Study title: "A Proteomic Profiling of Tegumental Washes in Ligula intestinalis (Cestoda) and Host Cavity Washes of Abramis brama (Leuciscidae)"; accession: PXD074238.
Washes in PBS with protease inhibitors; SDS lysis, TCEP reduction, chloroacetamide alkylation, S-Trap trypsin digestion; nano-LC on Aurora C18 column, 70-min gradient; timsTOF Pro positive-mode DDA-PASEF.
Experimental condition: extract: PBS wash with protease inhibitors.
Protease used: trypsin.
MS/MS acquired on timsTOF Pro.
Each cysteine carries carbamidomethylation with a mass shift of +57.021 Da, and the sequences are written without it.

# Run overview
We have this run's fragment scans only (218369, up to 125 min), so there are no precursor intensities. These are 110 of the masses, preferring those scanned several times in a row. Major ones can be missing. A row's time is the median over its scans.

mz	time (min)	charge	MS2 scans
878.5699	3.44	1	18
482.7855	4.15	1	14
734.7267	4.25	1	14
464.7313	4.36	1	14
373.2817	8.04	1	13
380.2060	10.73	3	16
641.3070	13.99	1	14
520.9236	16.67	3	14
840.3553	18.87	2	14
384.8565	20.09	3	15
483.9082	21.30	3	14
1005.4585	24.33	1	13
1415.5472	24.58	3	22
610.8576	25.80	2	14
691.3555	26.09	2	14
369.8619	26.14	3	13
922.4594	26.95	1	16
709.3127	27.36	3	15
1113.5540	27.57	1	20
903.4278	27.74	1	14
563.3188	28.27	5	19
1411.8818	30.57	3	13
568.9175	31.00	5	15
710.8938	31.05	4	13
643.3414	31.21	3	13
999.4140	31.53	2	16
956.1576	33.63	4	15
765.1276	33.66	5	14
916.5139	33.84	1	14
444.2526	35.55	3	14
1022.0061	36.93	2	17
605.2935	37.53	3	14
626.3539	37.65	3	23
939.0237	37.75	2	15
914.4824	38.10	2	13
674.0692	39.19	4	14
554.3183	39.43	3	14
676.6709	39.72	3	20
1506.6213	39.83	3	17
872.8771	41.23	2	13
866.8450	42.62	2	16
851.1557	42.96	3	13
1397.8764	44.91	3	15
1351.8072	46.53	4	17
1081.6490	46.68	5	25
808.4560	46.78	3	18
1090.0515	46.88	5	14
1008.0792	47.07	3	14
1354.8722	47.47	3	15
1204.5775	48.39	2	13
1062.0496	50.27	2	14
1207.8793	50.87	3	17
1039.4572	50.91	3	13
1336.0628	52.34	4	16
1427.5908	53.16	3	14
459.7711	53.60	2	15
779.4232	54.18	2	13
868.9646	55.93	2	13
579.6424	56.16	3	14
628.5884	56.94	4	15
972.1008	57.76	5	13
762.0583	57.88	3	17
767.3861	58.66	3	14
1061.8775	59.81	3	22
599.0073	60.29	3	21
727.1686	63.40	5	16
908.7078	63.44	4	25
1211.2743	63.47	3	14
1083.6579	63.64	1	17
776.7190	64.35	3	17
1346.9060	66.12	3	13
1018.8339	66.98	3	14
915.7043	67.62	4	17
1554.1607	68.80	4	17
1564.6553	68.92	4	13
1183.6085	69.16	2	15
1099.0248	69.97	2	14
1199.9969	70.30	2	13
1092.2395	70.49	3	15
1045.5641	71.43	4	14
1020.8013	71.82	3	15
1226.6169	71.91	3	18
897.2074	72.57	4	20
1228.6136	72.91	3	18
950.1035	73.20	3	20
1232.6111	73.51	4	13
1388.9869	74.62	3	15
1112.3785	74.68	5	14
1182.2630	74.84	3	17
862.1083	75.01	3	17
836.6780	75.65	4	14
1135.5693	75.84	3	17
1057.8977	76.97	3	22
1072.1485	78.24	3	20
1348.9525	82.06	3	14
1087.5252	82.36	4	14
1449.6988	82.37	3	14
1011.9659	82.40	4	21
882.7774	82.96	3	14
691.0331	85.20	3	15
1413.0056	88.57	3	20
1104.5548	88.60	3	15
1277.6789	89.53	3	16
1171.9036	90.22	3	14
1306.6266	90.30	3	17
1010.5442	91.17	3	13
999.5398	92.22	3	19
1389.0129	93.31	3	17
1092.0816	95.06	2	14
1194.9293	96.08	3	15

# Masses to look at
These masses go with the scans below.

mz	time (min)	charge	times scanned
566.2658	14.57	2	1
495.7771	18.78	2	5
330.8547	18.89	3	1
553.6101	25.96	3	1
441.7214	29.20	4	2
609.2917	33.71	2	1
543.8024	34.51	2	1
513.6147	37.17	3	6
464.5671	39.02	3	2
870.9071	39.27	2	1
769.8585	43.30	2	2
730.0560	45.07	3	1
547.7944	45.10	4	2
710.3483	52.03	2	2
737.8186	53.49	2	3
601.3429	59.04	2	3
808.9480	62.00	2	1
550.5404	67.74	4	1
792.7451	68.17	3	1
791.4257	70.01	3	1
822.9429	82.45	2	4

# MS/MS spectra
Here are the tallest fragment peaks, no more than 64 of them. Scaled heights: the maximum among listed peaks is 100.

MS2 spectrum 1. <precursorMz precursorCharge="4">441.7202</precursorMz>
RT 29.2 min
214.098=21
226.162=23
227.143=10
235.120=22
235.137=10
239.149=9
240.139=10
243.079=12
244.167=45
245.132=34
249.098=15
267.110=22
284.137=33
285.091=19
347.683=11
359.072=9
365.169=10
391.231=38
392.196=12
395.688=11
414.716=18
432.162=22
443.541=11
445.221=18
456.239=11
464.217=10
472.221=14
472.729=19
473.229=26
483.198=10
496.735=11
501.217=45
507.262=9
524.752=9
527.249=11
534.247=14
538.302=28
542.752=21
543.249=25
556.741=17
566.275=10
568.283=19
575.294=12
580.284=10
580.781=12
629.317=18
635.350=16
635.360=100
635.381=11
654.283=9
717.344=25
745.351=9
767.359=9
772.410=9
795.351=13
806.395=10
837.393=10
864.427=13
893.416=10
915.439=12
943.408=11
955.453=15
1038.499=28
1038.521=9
Candidate: WDAQKPHEHPFFPK
P(correct): 99%
Ions assigned: 635.360 is y(5)+, 501.217 is b(4)+, 244.167 is y(2)+, 391.231 is y(3)+, 538.302 is y(4)+, 568.283 is y(9)++, 629.317 is b(5)+, 556.741 is b(9)-NH3++, 392.196 is int. PFF, 496.735 is b(8)++, 227.143 is y(2)-NH3+, 483.198 is b(4)-H2O+, 772.410 is y(6)+, 1038.521 is y(8)+

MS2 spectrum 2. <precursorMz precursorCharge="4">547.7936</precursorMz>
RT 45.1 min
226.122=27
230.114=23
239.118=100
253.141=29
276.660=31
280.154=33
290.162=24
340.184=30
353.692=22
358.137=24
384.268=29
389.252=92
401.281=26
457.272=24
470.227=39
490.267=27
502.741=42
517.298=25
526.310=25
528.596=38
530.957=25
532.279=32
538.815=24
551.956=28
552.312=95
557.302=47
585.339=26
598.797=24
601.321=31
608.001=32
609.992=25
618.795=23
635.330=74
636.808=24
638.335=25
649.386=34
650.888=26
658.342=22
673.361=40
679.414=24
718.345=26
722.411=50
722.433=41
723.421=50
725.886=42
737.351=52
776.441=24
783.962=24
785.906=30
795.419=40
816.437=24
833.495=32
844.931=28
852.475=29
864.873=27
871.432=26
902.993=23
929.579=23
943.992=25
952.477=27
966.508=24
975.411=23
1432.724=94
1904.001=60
Candidate: ATLTLTHLNKEDEGLYTLR
P(correct): 90%
Ions assigned: 552.312 is y(4)+, 1432.724 is y(12)-H2O+, 389.252 is y(3)+, 722.411 is y(6)+, 725.886 is y(12)++, 833.495 is b(8)-H2O+, 601.321 is y(15)+++, 276.660 is y(4)++, 785.906 is y(13)-NH3++, 844.931 is y(14)++, 538.815 is b(10)-NH3++, 966.508 is y(8)+

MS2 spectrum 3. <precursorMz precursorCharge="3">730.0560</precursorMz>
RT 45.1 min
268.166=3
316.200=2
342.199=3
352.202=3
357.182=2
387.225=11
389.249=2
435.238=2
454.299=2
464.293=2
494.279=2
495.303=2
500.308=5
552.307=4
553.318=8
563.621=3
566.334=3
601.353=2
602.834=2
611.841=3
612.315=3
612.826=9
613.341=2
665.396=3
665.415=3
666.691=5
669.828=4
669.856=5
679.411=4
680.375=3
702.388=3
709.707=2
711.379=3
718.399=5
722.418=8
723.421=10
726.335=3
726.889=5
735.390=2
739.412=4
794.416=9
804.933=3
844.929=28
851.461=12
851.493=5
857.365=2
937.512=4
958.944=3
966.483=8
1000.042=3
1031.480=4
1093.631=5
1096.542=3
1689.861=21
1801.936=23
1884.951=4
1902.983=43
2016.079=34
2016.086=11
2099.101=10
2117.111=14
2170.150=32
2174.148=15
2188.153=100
Same neutral mass as scan 2, at another charge and at about the same time. Recurring here: scan 2's y(3)+, y(4)+, y(6)+ and y(14)++.
Candidate: ATLTLTHLNKEDEGLYTLR
P(correct): 99%
Ions assigned: 2188.153 is precursor+, 1902.983 is y(16)+, 2016.079 is y(17)+, 844.929 is y(14)++, 1801.936 is y(15)+, 2117.111 is y(18)+, 851.461 is y(7)+, 387.225 is b(4)+, 2099.101 is y(18)-H2O+, 966.483 is y(8)+, 722.418 is y(6)+, 500.308 is b(5)+, 1093.631 is b(10)+, 851.493 is b(8)+, 552.307 is y(4)+, 611.841 is b(11)++, 268.166 is b(3)-H2O+, 612.315 is y(10)++, 665.396 is y(5)+, 389.249 is y(3)+, 602.834 is b(11)-H2O++, 601.353 is b(6)+

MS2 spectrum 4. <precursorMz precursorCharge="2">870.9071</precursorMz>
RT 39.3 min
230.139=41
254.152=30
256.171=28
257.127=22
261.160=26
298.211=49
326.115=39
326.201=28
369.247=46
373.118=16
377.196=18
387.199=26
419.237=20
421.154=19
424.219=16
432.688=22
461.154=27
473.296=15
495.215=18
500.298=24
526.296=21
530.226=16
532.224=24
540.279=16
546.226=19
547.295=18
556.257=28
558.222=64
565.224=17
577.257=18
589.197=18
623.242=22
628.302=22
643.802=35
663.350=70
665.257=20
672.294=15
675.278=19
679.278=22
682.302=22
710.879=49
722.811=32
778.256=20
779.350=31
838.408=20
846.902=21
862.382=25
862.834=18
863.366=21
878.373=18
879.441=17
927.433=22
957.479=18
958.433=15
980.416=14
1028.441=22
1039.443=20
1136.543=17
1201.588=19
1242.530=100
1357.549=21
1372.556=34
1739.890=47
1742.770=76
Candidate: ALLAMYTNQADQCNK
P(correct): 90%
Ions assigned: 663.350 is b(6)+, 298.211 is b(3)+, 369.247 is b(4)+, 1372.556 is y(11)+, 862.382 is precursor-NH3++, 863.366 is y(7)+

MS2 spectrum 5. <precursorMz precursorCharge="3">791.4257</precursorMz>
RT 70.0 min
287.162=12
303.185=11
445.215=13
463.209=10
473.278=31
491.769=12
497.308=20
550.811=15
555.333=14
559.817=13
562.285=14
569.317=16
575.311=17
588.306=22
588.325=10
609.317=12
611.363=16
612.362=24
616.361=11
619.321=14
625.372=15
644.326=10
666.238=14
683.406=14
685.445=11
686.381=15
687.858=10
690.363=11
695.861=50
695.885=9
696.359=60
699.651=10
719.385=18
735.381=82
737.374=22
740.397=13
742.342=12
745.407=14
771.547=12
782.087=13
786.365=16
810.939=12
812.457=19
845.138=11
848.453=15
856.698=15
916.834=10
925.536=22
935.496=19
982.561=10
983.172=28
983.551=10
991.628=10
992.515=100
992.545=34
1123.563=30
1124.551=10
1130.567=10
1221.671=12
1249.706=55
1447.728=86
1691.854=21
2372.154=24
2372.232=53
Candidate: TGKPLSVELGPGIMGSIFDGIQR
P(correct): 99%
Ions assigned: 992.515 is y(9)+, 1447.728 is y(14)+, 735.381 is y(6)+, 696.359 is y(13)++ isotope, 1249.706 is b(13)+, 695.861 is y(13)++, 473.278 is y(4)+, 1123.563 is y(10)+, 588.306 is y(5)+, 925.536 is b(9)+, 497.308 is b(5)+, 812.457 is b(8)+, 935.496 is y(8)+, 719.385 is b(15)++, 848.453 is y(7)+, 625.372 is b(13)++, 562.285 is y(10)++, 683.406 is b(7)+, 559.817 is b(12)-H2O++, 810.939 is b(17)-NH3++, 616.361 is b(13)-H2O++, 982.561 is b(10)+

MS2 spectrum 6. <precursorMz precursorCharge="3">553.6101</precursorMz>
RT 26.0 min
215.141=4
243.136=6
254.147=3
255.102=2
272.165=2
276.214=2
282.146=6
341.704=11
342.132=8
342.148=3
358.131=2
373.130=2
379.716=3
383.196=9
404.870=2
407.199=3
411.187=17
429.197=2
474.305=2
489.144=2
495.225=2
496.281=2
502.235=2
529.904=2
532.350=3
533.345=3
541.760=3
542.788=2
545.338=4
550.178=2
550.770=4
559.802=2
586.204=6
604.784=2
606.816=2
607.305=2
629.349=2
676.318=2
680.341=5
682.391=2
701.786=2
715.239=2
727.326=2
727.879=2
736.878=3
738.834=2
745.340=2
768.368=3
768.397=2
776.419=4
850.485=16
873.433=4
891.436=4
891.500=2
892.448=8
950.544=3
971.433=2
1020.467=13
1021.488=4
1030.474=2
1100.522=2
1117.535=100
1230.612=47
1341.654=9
Candidate: EGLELPEDEDEKKK
P(correct): 99%
Ions assigned: 1117.535 is y(9)+, 1230.612 is y(10)+, 411.187 is b(4)-H2O+, 1020.467 is y(8)+, 1341.654 is y(11)-H2O+, 282.146 is b(3)-H2O+, 680.341 is y(11)++, 550.770 is y(9)-NH3++, 891.436 is y(7)+, 776.419 is y(6)+, 873.433 is y(7)-H2O+, 768.368 is b(7)+, 736.878 is y(12)++, 532.350 is y(4)+, 1100.522 is y(9)-NH3+, 272.165 is a(3)+, 489.144 is int. EDED, 606.816 is y(10)-H2O++, 429.197 is b(4)+, 629.349 is y(5)-H2O+, 727.879 is y(12)-H2O++, 607.305 is y(10)-NH3++, 502.235 is y(8)-NH3++, 715.239 is int. PEDEDE

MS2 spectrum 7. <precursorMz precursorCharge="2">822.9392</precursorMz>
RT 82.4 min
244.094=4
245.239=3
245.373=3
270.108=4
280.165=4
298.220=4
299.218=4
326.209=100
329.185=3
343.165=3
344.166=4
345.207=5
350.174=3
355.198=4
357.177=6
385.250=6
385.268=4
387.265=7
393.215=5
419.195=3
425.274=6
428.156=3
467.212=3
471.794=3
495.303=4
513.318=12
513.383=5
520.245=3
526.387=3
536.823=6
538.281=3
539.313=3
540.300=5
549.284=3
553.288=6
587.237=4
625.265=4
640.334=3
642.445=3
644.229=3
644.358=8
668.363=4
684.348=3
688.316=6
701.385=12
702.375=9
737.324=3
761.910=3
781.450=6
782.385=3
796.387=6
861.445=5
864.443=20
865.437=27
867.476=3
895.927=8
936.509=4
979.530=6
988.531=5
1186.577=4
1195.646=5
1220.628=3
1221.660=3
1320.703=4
Candidate: [+27.9949]-LAIVDQLYGMQPLR
P(correct): 60%
Could also be: [+27.9949]-LAIVDQLYGMQPIR (prob. 30%)
The sequence fits with Ile and with Leu.
Ions assigned for the leading candidate: 326.209 is b(3)+, 864.443 is y(7)+, 701.385 is y(6)+, 513.318 is y(4)+, 644.358 is y(5)+, 425.274 is b(4)+, 553.288 is y(9)++, 385.250 is y(3)+, 781.450 is b(7)+, 357.177 is int. DQL, 540.300 is b(5)+, 668.363 is b(6)+, 244.094 is int. DQ, 495.303 is y(4)-H2O+, 343.165 is int. VDQ, 684.348 is y(6)-NH3+, 520.245 is int. DQLY, 1220.628 is y(10)+

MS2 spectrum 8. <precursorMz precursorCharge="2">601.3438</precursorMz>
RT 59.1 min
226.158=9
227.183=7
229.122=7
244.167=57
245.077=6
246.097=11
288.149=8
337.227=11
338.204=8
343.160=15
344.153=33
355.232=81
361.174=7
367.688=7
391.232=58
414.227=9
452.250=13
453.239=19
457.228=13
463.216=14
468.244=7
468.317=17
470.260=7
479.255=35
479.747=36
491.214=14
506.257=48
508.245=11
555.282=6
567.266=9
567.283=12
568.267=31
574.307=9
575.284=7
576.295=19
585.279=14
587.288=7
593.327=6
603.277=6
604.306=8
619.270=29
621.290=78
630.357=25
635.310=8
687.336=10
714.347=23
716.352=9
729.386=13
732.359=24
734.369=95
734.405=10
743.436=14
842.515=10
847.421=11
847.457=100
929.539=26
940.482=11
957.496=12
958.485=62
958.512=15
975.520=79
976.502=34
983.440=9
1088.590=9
Candidate: IIQLLDDFPK
P(correct): 99%
Ions assigned: 847.457 is y(7)+, 734.369 is y(6)+, 355.232 is b(3)+, 975.520 is y(8)+, 621.290 is y(5)+, 958.485 is y(8)-NH3+, 391.232 is y(3)+, 244.167 is y(2)+, 506.257 is y(4)+, 479.747 is y(8)-NH3++, 479.255 is y(8)-H2O++, 468.317 is b(4)+, 958.512 is b(8)+, 491.214 is int. LDDF, 457.228 is int. LLDD, 957.496 is y(8)-H2O+, 337.227 is b(3)-H2O+, 716.352 is y(6)-H2O+, 1088.590 is y(9)+, 338.204 is b(3)-NH3+, 470.260 is int. QLLD, 367.688 is y(6)++, 603.277 is y(5)-H2O+

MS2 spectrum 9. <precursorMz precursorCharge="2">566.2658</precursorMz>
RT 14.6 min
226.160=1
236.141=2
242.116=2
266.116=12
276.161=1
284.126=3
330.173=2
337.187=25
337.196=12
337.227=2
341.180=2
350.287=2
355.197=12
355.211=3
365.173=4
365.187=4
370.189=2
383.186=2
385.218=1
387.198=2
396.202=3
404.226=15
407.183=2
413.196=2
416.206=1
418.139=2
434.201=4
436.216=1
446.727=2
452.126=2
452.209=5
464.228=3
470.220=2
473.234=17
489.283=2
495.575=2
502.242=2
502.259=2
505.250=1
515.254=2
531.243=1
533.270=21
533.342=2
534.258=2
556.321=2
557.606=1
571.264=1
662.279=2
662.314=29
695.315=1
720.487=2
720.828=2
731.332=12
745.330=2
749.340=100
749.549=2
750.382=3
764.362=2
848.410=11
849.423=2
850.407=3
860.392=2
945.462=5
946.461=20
Candidate: EGPVSEEGATR
P(correct): 99%
Ions assigned: 749.340 is y(7)+, 662.314 is y(6)+, 533.270 is y(5)+, 473.234 is y(9)++, 404.226 is y(4)+, 266.116 is b(3)-H2O+, 355.197 is a(4)+, 731.332 is y(7)-H2O+, 848.410 is y(8)+, 945.462 is y(9)+, 452.209 is b(5)-H2O+, 365.187 is b(4)-H2O+, 464.228 is y(9)-H2O++, 284.126 is b(3)+, 387.198 is y(4)-NH3+, 470.220 is b(5)+, 515.254 is y(5)-H2O+, 341.180 is int. GPVS, 330.173 is y(3)-NH3+, 383.186 is b(4)+, 276.161 is y(2)+

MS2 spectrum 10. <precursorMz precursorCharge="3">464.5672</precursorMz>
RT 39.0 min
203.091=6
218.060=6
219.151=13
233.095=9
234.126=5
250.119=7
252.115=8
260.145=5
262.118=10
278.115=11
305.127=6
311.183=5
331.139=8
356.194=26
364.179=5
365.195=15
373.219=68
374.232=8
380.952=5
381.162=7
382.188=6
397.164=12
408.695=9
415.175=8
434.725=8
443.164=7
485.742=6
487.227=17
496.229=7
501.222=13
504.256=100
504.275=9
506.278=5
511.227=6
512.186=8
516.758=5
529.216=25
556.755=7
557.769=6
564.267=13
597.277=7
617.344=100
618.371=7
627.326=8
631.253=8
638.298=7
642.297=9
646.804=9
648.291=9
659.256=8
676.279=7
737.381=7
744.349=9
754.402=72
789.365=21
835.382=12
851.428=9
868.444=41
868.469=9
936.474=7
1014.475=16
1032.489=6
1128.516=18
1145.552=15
Candidate: VFNYNHLMPTR
P(correct): 99%
Ions assigned: 504.256 is y(4)+, 617.344 is y(5)+, 754.402 is y(6)+, 373.219 is y(3)+, 868.444 is y(7)+, 356.194 is y(3)-NH3+, 529.216 is int. NYNH, 1128.516 is y(9)-NH3+, 487.227 is y(4)-NH3+, 1014.475 is y(8)-NH3+, 1145.552 is y(9)+, 365.195 is int. NHL, 219.151 is a(2)+, 278.115 is int. NY, 262.118 is int. FN, 415.175 is int. YNH, 434.725 is y(7)++, 250.119 is int. NY-CO, 638.298 is b(5)+, 737.381 is y(6)-NH3+, 496.229 is int. NHLM, 382.188 is int. HLM

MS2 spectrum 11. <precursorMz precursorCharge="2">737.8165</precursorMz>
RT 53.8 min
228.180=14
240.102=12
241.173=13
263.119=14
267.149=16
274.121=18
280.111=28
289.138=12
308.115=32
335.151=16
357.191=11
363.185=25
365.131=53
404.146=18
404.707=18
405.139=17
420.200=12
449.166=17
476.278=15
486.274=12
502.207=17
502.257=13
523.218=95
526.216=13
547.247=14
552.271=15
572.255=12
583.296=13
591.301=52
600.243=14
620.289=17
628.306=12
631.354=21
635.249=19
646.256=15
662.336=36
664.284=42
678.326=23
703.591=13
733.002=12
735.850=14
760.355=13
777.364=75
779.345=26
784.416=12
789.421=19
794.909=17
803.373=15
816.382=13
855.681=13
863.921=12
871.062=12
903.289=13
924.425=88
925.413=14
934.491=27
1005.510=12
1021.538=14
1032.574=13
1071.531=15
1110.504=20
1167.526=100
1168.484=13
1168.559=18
Candidate: FCGWFDADLSEK
P(correct): 99%
Ions assigned: 1167.526 is y(10)+, 924.425 is y(8)+, 777.364 is y(7)+, 365.131 is b(3)+, 591.301 is y(5)+, 664.284 is y(11)++, 662.336 is y(6)+, 280.111 is a(2)+, 363.185 is y(3)+, 1110.504 is y(9)+, 449.166 is int. FDAD, 476.278 is y(4)+, 547.247 is y(9)-NH3++

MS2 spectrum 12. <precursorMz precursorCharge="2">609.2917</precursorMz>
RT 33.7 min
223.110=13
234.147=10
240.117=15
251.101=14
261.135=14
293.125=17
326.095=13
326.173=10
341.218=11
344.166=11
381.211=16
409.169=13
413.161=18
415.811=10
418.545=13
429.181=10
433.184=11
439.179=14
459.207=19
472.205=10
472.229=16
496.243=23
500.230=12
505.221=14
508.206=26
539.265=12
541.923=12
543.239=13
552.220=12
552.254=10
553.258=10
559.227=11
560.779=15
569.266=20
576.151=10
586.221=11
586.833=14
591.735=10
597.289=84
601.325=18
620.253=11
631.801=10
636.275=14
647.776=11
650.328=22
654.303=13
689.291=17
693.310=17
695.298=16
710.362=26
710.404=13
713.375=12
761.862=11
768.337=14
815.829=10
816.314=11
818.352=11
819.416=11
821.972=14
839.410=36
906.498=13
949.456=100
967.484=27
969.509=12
Candidate: SYQEITDFSK
P(correct): 99%
Ions assigned: 949.456 is y(8)-H2O+, 597.289 is y(5)+, 839.410 is y(7)+, 967.484 is y(8)+, 508.206 is b(4)+, 710.362 is y(6)+, 496.243 is y(4)+, 459.207 is int. EITD, 381.211 is y(3)+, 251.101 is b(2)+, 223.110 is a(2)+, 234.147 is y(2)+

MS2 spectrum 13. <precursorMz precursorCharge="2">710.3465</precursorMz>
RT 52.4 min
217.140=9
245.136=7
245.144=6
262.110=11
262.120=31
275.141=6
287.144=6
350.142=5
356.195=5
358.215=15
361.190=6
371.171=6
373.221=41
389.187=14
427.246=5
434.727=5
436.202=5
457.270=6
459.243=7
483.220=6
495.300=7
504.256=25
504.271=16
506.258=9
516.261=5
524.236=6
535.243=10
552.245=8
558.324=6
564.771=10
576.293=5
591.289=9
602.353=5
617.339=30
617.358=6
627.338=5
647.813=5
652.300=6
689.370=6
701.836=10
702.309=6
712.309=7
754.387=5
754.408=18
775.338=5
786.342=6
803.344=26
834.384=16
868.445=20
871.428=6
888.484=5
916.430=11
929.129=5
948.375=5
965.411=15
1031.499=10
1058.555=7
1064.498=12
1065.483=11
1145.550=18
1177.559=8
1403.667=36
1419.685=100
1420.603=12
Compared with scan 10, the neutral mass is about 28.00 Da heavier. Recurring here: scan 10's y(3)+, y(4)+, y(5)+, y(6)+, y(7)+, y(7)++ and y(9)+.
Candidate: [+27.9949]-VFNYNHLMPTR
P(correct): 85%
Could also be: something unlisted (prob. 15%)
Ions assigned: 1419.685 is precursor+, 373.221 is y(3)+, 617.339 is y(5)+, 803.344 is b(6)+, 504.256 is y(4)+, 868.445 is y(7)+, 1145.550 is y(9)+, 754.408 is y(6)+, 389.187 is b(3)+, 916.430 is b(7)+, 564.771 is y(9)-NH3++, 701.836 is precursor-NH3++, 1031.499 is y(8)+, 552.245 is b(4)+, 524.236 is b(8)++, 361.190 is a(3)+, 275.141 is b(2)+, 371.171 is b(3)-H2O+, 356.195 is y(3)-NH3+, 516.261 is y(8)++, 434.727 is y(7)++

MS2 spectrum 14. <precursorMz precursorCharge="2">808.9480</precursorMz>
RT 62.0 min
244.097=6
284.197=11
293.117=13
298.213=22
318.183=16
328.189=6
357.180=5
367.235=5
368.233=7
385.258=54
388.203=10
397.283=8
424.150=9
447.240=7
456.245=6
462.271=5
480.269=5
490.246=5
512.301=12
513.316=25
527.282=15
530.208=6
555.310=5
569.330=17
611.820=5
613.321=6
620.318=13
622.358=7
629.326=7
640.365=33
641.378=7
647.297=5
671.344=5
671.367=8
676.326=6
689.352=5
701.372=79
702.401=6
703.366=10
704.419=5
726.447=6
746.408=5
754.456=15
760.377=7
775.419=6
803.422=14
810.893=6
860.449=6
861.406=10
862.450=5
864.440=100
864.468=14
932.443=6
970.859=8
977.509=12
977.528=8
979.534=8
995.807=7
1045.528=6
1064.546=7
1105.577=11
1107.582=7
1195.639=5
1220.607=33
Candidate: LAIVDQLYGMQPLR
P(correct): 75%
Could also be: LAIVDQLYGMQPIR (prob. 25%)
The sequence fits with Ile and with Leu.
Ions assigned for the leading candidate: 864.440 is y(7)+, 701.372 is y(6)+, 385.258 is y(3)+, 1220.607 is y(10)+, 640.365 is b(6)+, 513.316 is y(4)+, 298.213 is b(3)+, 512.301 is b(5)+, 284.197 is int. AIV, 1105.577 is y(9)+, 397.283 is b(4)+, 977.528 is y(8)+, 368.233 is y(3)-NH3+, 622.358 is b(6)-H2O+, 456.245 is int. IVDQ, 328.189 is int. IVD

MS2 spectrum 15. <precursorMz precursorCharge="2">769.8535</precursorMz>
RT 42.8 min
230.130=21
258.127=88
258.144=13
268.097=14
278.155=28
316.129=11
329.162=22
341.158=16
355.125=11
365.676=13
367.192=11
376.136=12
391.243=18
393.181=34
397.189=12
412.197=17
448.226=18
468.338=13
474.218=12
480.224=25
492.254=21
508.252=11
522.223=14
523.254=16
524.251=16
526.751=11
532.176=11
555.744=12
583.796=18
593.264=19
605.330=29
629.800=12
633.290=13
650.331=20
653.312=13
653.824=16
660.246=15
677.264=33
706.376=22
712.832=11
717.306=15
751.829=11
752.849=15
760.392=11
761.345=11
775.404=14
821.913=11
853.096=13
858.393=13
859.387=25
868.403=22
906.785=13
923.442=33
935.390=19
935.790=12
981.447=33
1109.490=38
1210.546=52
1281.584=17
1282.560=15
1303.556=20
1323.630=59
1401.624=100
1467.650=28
Candidate: AWATQDCTLVDMK
P(correct): 99%
Ions assigned: 258.127 is b(2)+, 1210.546 is y(10)+, 1109.490 is y(9)+, 393.181 is y(3)+, 981.447 is y(8)+, 605.330 is y(5)+, 278.155 is y(2)+, 1467.650 is y(12)+, 706.376 is y(6)+, 329.162 is b(3)+, 230.130 is a(2)+, 492.254 is y(4)+, 412.197 is b(4)-H2O+, 1281.584 is y(11)+, 761.345 is precursor-NH3++

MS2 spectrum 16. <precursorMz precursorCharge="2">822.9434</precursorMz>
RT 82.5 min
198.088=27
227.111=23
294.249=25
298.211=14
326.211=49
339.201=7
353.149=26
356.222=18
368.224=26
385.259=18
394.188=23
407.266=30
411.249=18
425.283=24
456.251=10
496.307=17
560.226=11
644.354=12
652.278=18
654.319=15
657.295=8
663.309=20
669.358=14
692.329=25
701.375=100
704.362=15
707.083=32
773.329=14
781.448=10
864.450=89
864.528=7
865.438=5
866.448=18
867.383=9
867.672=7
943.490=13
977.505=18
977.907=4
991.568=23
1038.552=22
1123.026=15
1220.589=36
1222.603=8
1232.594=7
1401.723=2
Candidate: [+27.9949]-LAIVDQLYGMQPLR
P(correct): 60%
Could also be: [+27.9949]-LAIVDQLYGMQPIR (prob. 30%)
The sequence fits with Ile and with Leu.
Ions assigned for the leading candidate: 701.375 is y(6)+, 864.450 is y(7)+, 326.211 is b(3)+, 1220.589 is y(10)+, 407.266 is b(4)-H2O+, 368.224 is y(3)-NH3+, 425.283 is b(4)+, 977.505 is y(8)+, 385.259 is y(3)+, 298.211 is a(3)+, 644.354 is y(5)+, 781.448 is b(7)+

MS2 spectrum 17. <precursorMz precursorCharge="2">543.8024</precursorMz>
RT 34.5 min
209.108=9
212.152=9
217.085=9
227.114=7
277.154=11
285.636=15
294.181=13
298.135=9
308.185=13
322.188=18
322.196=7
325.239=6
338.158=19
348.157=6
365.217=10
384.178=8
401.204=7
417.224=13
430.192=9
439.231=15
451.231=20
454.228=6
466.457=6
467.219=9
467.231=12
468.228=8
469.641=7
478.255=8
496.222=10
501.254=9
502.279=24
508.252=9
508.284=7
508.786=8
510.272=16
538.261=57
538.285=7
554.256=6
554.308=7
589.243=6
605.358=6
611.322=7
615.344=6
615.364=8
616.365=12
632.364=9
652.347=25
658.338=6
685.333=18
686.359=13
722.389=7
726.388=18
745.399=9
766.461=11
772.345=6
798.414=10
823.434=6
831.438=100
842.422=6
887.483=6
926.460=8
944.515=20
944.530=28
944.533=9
Candidate: AALSELHAFK
P(correct): 99%
Ions assigned: 831.438 is y(7)+, 502.279 is y(4)+, 944.515 is y(8)+, 451.231 is int. ELHA, 322.188 is int. LHA, 294.181 is y(2)+, 308.185 is y(5)++, 277.154 is y(2)-NH3+, 365.217 is y(3)+, 508.786 is y(9)++ isotope, 615.364 is y(5)+, 508.284 is y(9)++, 722.389 is b(7)+, 401.204 is int. ALSE, 454.228 is b(5)-H2O+

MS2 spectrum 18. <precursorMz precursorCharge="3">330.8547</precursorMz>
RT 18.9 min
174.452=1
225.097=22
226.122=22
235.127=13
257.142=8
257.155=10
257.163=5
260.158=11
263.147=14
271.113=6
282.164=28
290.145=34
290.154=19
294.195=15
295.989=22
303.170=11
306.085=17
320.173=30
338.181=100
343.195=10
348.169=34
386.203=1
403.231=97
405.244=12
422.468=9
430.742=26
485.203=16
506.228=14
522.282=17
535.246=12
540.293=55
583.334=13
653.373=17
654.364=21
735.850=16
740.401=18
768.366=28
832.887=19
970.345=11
Candidate: LHSIHLDR
P(correct): 98%
Ions assigned: 338.181 is b(3)+, 403.231 is y(3)+, 540.293 is y(4)+, 290.145 is y(2)+, 320.173 is b(3)-H2O+, 225.097 is int. HS, 740.401 is y(6)+, 653.373 is y(5)+, 522.282 is y(4)-H2O+, 386.203 is y(3)-NH3+

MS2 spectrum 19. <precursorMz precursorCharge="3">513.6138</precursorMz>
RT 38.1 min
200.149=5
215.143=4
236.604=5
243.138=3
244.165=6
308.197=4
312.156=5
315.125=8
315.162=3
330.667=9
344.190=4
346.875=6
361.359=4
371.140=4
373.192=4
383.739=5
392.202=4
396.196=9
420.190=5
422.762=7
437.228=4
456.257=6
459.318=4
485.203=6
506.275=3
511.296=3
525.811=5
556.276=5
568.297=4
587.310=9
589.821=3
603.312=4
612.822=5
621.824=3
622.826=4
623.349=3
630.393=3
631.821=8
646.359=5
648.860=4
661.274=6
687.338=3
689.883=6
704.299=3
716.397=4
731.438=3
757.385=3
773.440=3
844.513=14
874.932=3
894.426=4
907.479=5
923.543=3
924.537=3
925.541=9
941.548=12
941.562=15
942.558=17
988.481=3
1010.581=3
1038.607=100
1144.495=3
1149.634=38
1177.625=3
Candidate: not identified

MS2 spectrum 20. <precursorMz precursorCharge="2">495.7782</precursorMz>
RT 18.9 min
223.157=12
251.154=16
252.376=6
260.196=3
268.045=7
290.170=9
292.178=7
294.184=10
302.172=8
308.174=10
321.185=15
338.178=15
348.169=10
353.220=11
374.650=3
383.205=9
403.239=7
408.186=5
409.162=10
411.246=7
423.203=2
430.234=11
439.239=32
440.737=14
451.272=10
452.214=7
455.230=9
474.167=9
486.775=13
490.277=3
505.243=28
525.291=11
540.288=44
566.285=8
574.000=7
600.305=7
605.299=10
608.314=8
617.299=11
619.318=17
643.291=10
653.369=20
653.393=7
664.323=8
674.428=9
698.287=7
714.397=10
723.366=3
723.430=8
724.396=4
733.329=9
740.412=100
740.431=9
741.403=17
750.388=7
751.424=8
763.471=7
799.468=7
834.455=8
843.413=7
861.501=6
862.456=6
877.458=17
The same neutral mass as scan 18, at another charge and at about the same time. The peaks in common include that scan's b(3)+, y(4)+, y(5)+ and y(6)+.
Candidate: LHSIHLDR
P(correct): 80%
Could also be: something unlisted (prob. 20%)
Ions assigned: 740.412 is y(6)+, 540.288 is y(4)+, 439.239 is y(7)++, 653.369 is y(5)+, 877.458 is y(7)+, 251.154 is b(2)+, 338.178 is b(3)+, 486.775 is precursor-H2O++, 223.157 is a(2)+, 430.234 is y(7)-H2O++, 451.272 is b(4)+, 723.366 is y(6)-NH3+

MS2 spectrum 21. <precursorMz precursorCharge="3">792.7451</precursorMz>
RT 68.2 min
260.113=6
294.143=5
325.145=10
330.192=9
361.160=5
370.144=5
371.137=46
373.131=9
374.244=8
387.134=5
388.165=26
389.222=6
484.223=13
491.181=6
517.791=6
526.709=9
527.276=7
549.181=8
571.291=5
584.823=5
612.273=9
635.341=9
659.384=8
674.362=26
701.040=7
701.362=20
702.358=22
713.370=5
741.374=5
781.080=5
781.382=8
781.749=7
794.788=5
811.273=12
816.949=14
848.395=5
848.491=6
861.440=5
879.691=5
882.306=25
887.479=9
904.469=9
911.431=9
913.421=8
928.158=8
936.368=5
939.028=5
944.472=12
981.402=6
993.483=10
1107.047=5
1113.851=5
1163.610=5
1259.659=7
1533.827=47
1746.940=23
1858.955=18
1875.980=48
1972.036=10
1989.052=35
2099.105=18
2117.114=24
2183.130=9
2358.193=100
Candidate: QMKLENVSVALEFLDRENIK
P(correct): 90%
Ions assigned: 1875.980 is y(16)+, 1533.827 is y(13)+, 1989.052 is y(17)+, 674.362 is y(11)++, 1746.940 is y(15)+, 1858.955 is y(16)-NH3+, 816.949 is y(14)++, 1972.036 is y(17)-NH3+, 330.192 is y(5)++, 887.479 is y(7)+, 374.244 is y(3)+, 659.384 is y(5)+, 1259.659 is y(10)-NH3+, 517.791 is y(8)++, 1163.610 is y(9)+, 1107.047 is b(19)-NH3++

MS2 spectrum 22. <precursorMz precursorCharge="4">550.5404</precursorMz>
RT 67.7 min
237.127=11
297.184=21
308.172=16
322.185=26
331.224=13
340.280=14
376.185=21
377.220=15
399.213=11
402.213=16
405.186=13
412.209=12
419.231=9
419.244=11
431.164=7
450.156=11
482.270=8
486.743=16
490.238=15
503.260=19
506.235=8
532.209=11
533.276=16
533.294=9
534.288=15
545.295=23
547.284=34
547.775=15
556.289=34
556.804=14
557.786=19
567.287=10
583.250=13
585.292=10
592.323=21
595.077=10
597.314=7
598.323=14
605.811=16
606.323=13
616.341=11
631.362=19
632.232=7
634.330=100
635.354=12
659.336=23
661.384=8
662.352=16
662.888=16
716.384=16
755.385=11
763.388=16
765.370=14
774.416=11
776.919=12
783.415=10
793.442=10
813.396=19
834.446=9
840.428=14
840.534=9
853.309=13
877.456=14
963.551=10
Candidate: RRDPELWASVLLETNPFR
P(correct): 90%
Ions assigned: 634.330 is y(5)+, 547.284 is b(9)-H2O++, 556.289 is b(9)++, 322.185 is y(2)+, 402.213 is y(3)-NH3+, 533.276 is y(4)+, 662.352 is b(11)++, 605.811 is b(10)++, 763.388 is y(6)+, 547.775 is b(9)-NH3++, 877.456 is y(15)-H2O++, 419.244 is y(3)+, 774.416 is b(13)-H2O++, 783.415 is b(13)++, 597.314 is b(10)-NH3++

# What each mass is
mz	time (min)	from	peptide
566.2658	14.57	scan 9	EGPVSEEGATR
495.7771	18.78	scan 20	LHSIHLDR (uncertain)
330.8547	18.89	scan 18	LHSIHLDR
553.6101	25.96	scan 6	EGLELPEDEDEKKK
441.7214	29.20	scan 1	WDAQKPHEHPFFPK
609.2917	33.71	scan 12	SYQEITDFSK
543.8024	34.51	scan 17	AALSELHAFK
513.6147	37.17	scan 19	unknown
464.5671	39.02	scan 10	VFNYNHLMPTR
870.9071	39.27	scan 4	ALLAMYTNQADQCNK
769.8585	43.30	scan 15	AWATQDCTLVDMK
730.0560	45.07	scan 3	ATLTLTHLNKEDEGLYTLR
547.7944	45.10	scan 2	ATLTLTHLNKEDEGLYTLR
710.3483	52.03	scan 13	[+27.9949]-VFNYNHLMPTR
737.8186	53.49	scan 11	FCGWFDADLSEK
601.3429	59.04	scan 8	IIQLLDDFPK
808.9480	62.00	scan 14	LAIVDQLYGMQPLR (I or L uncertain)
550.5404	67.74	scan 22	RRDPELWASVLLETNPFR
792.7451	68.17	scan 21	QMKLENVSVALEFLDRENIK
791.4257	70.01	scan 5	TGKPLSVELGPGIMGSIFDGIQR
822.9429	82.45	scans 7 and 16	[+27.9949]-LAIVDQLYGMQPLR (I or L uncertain)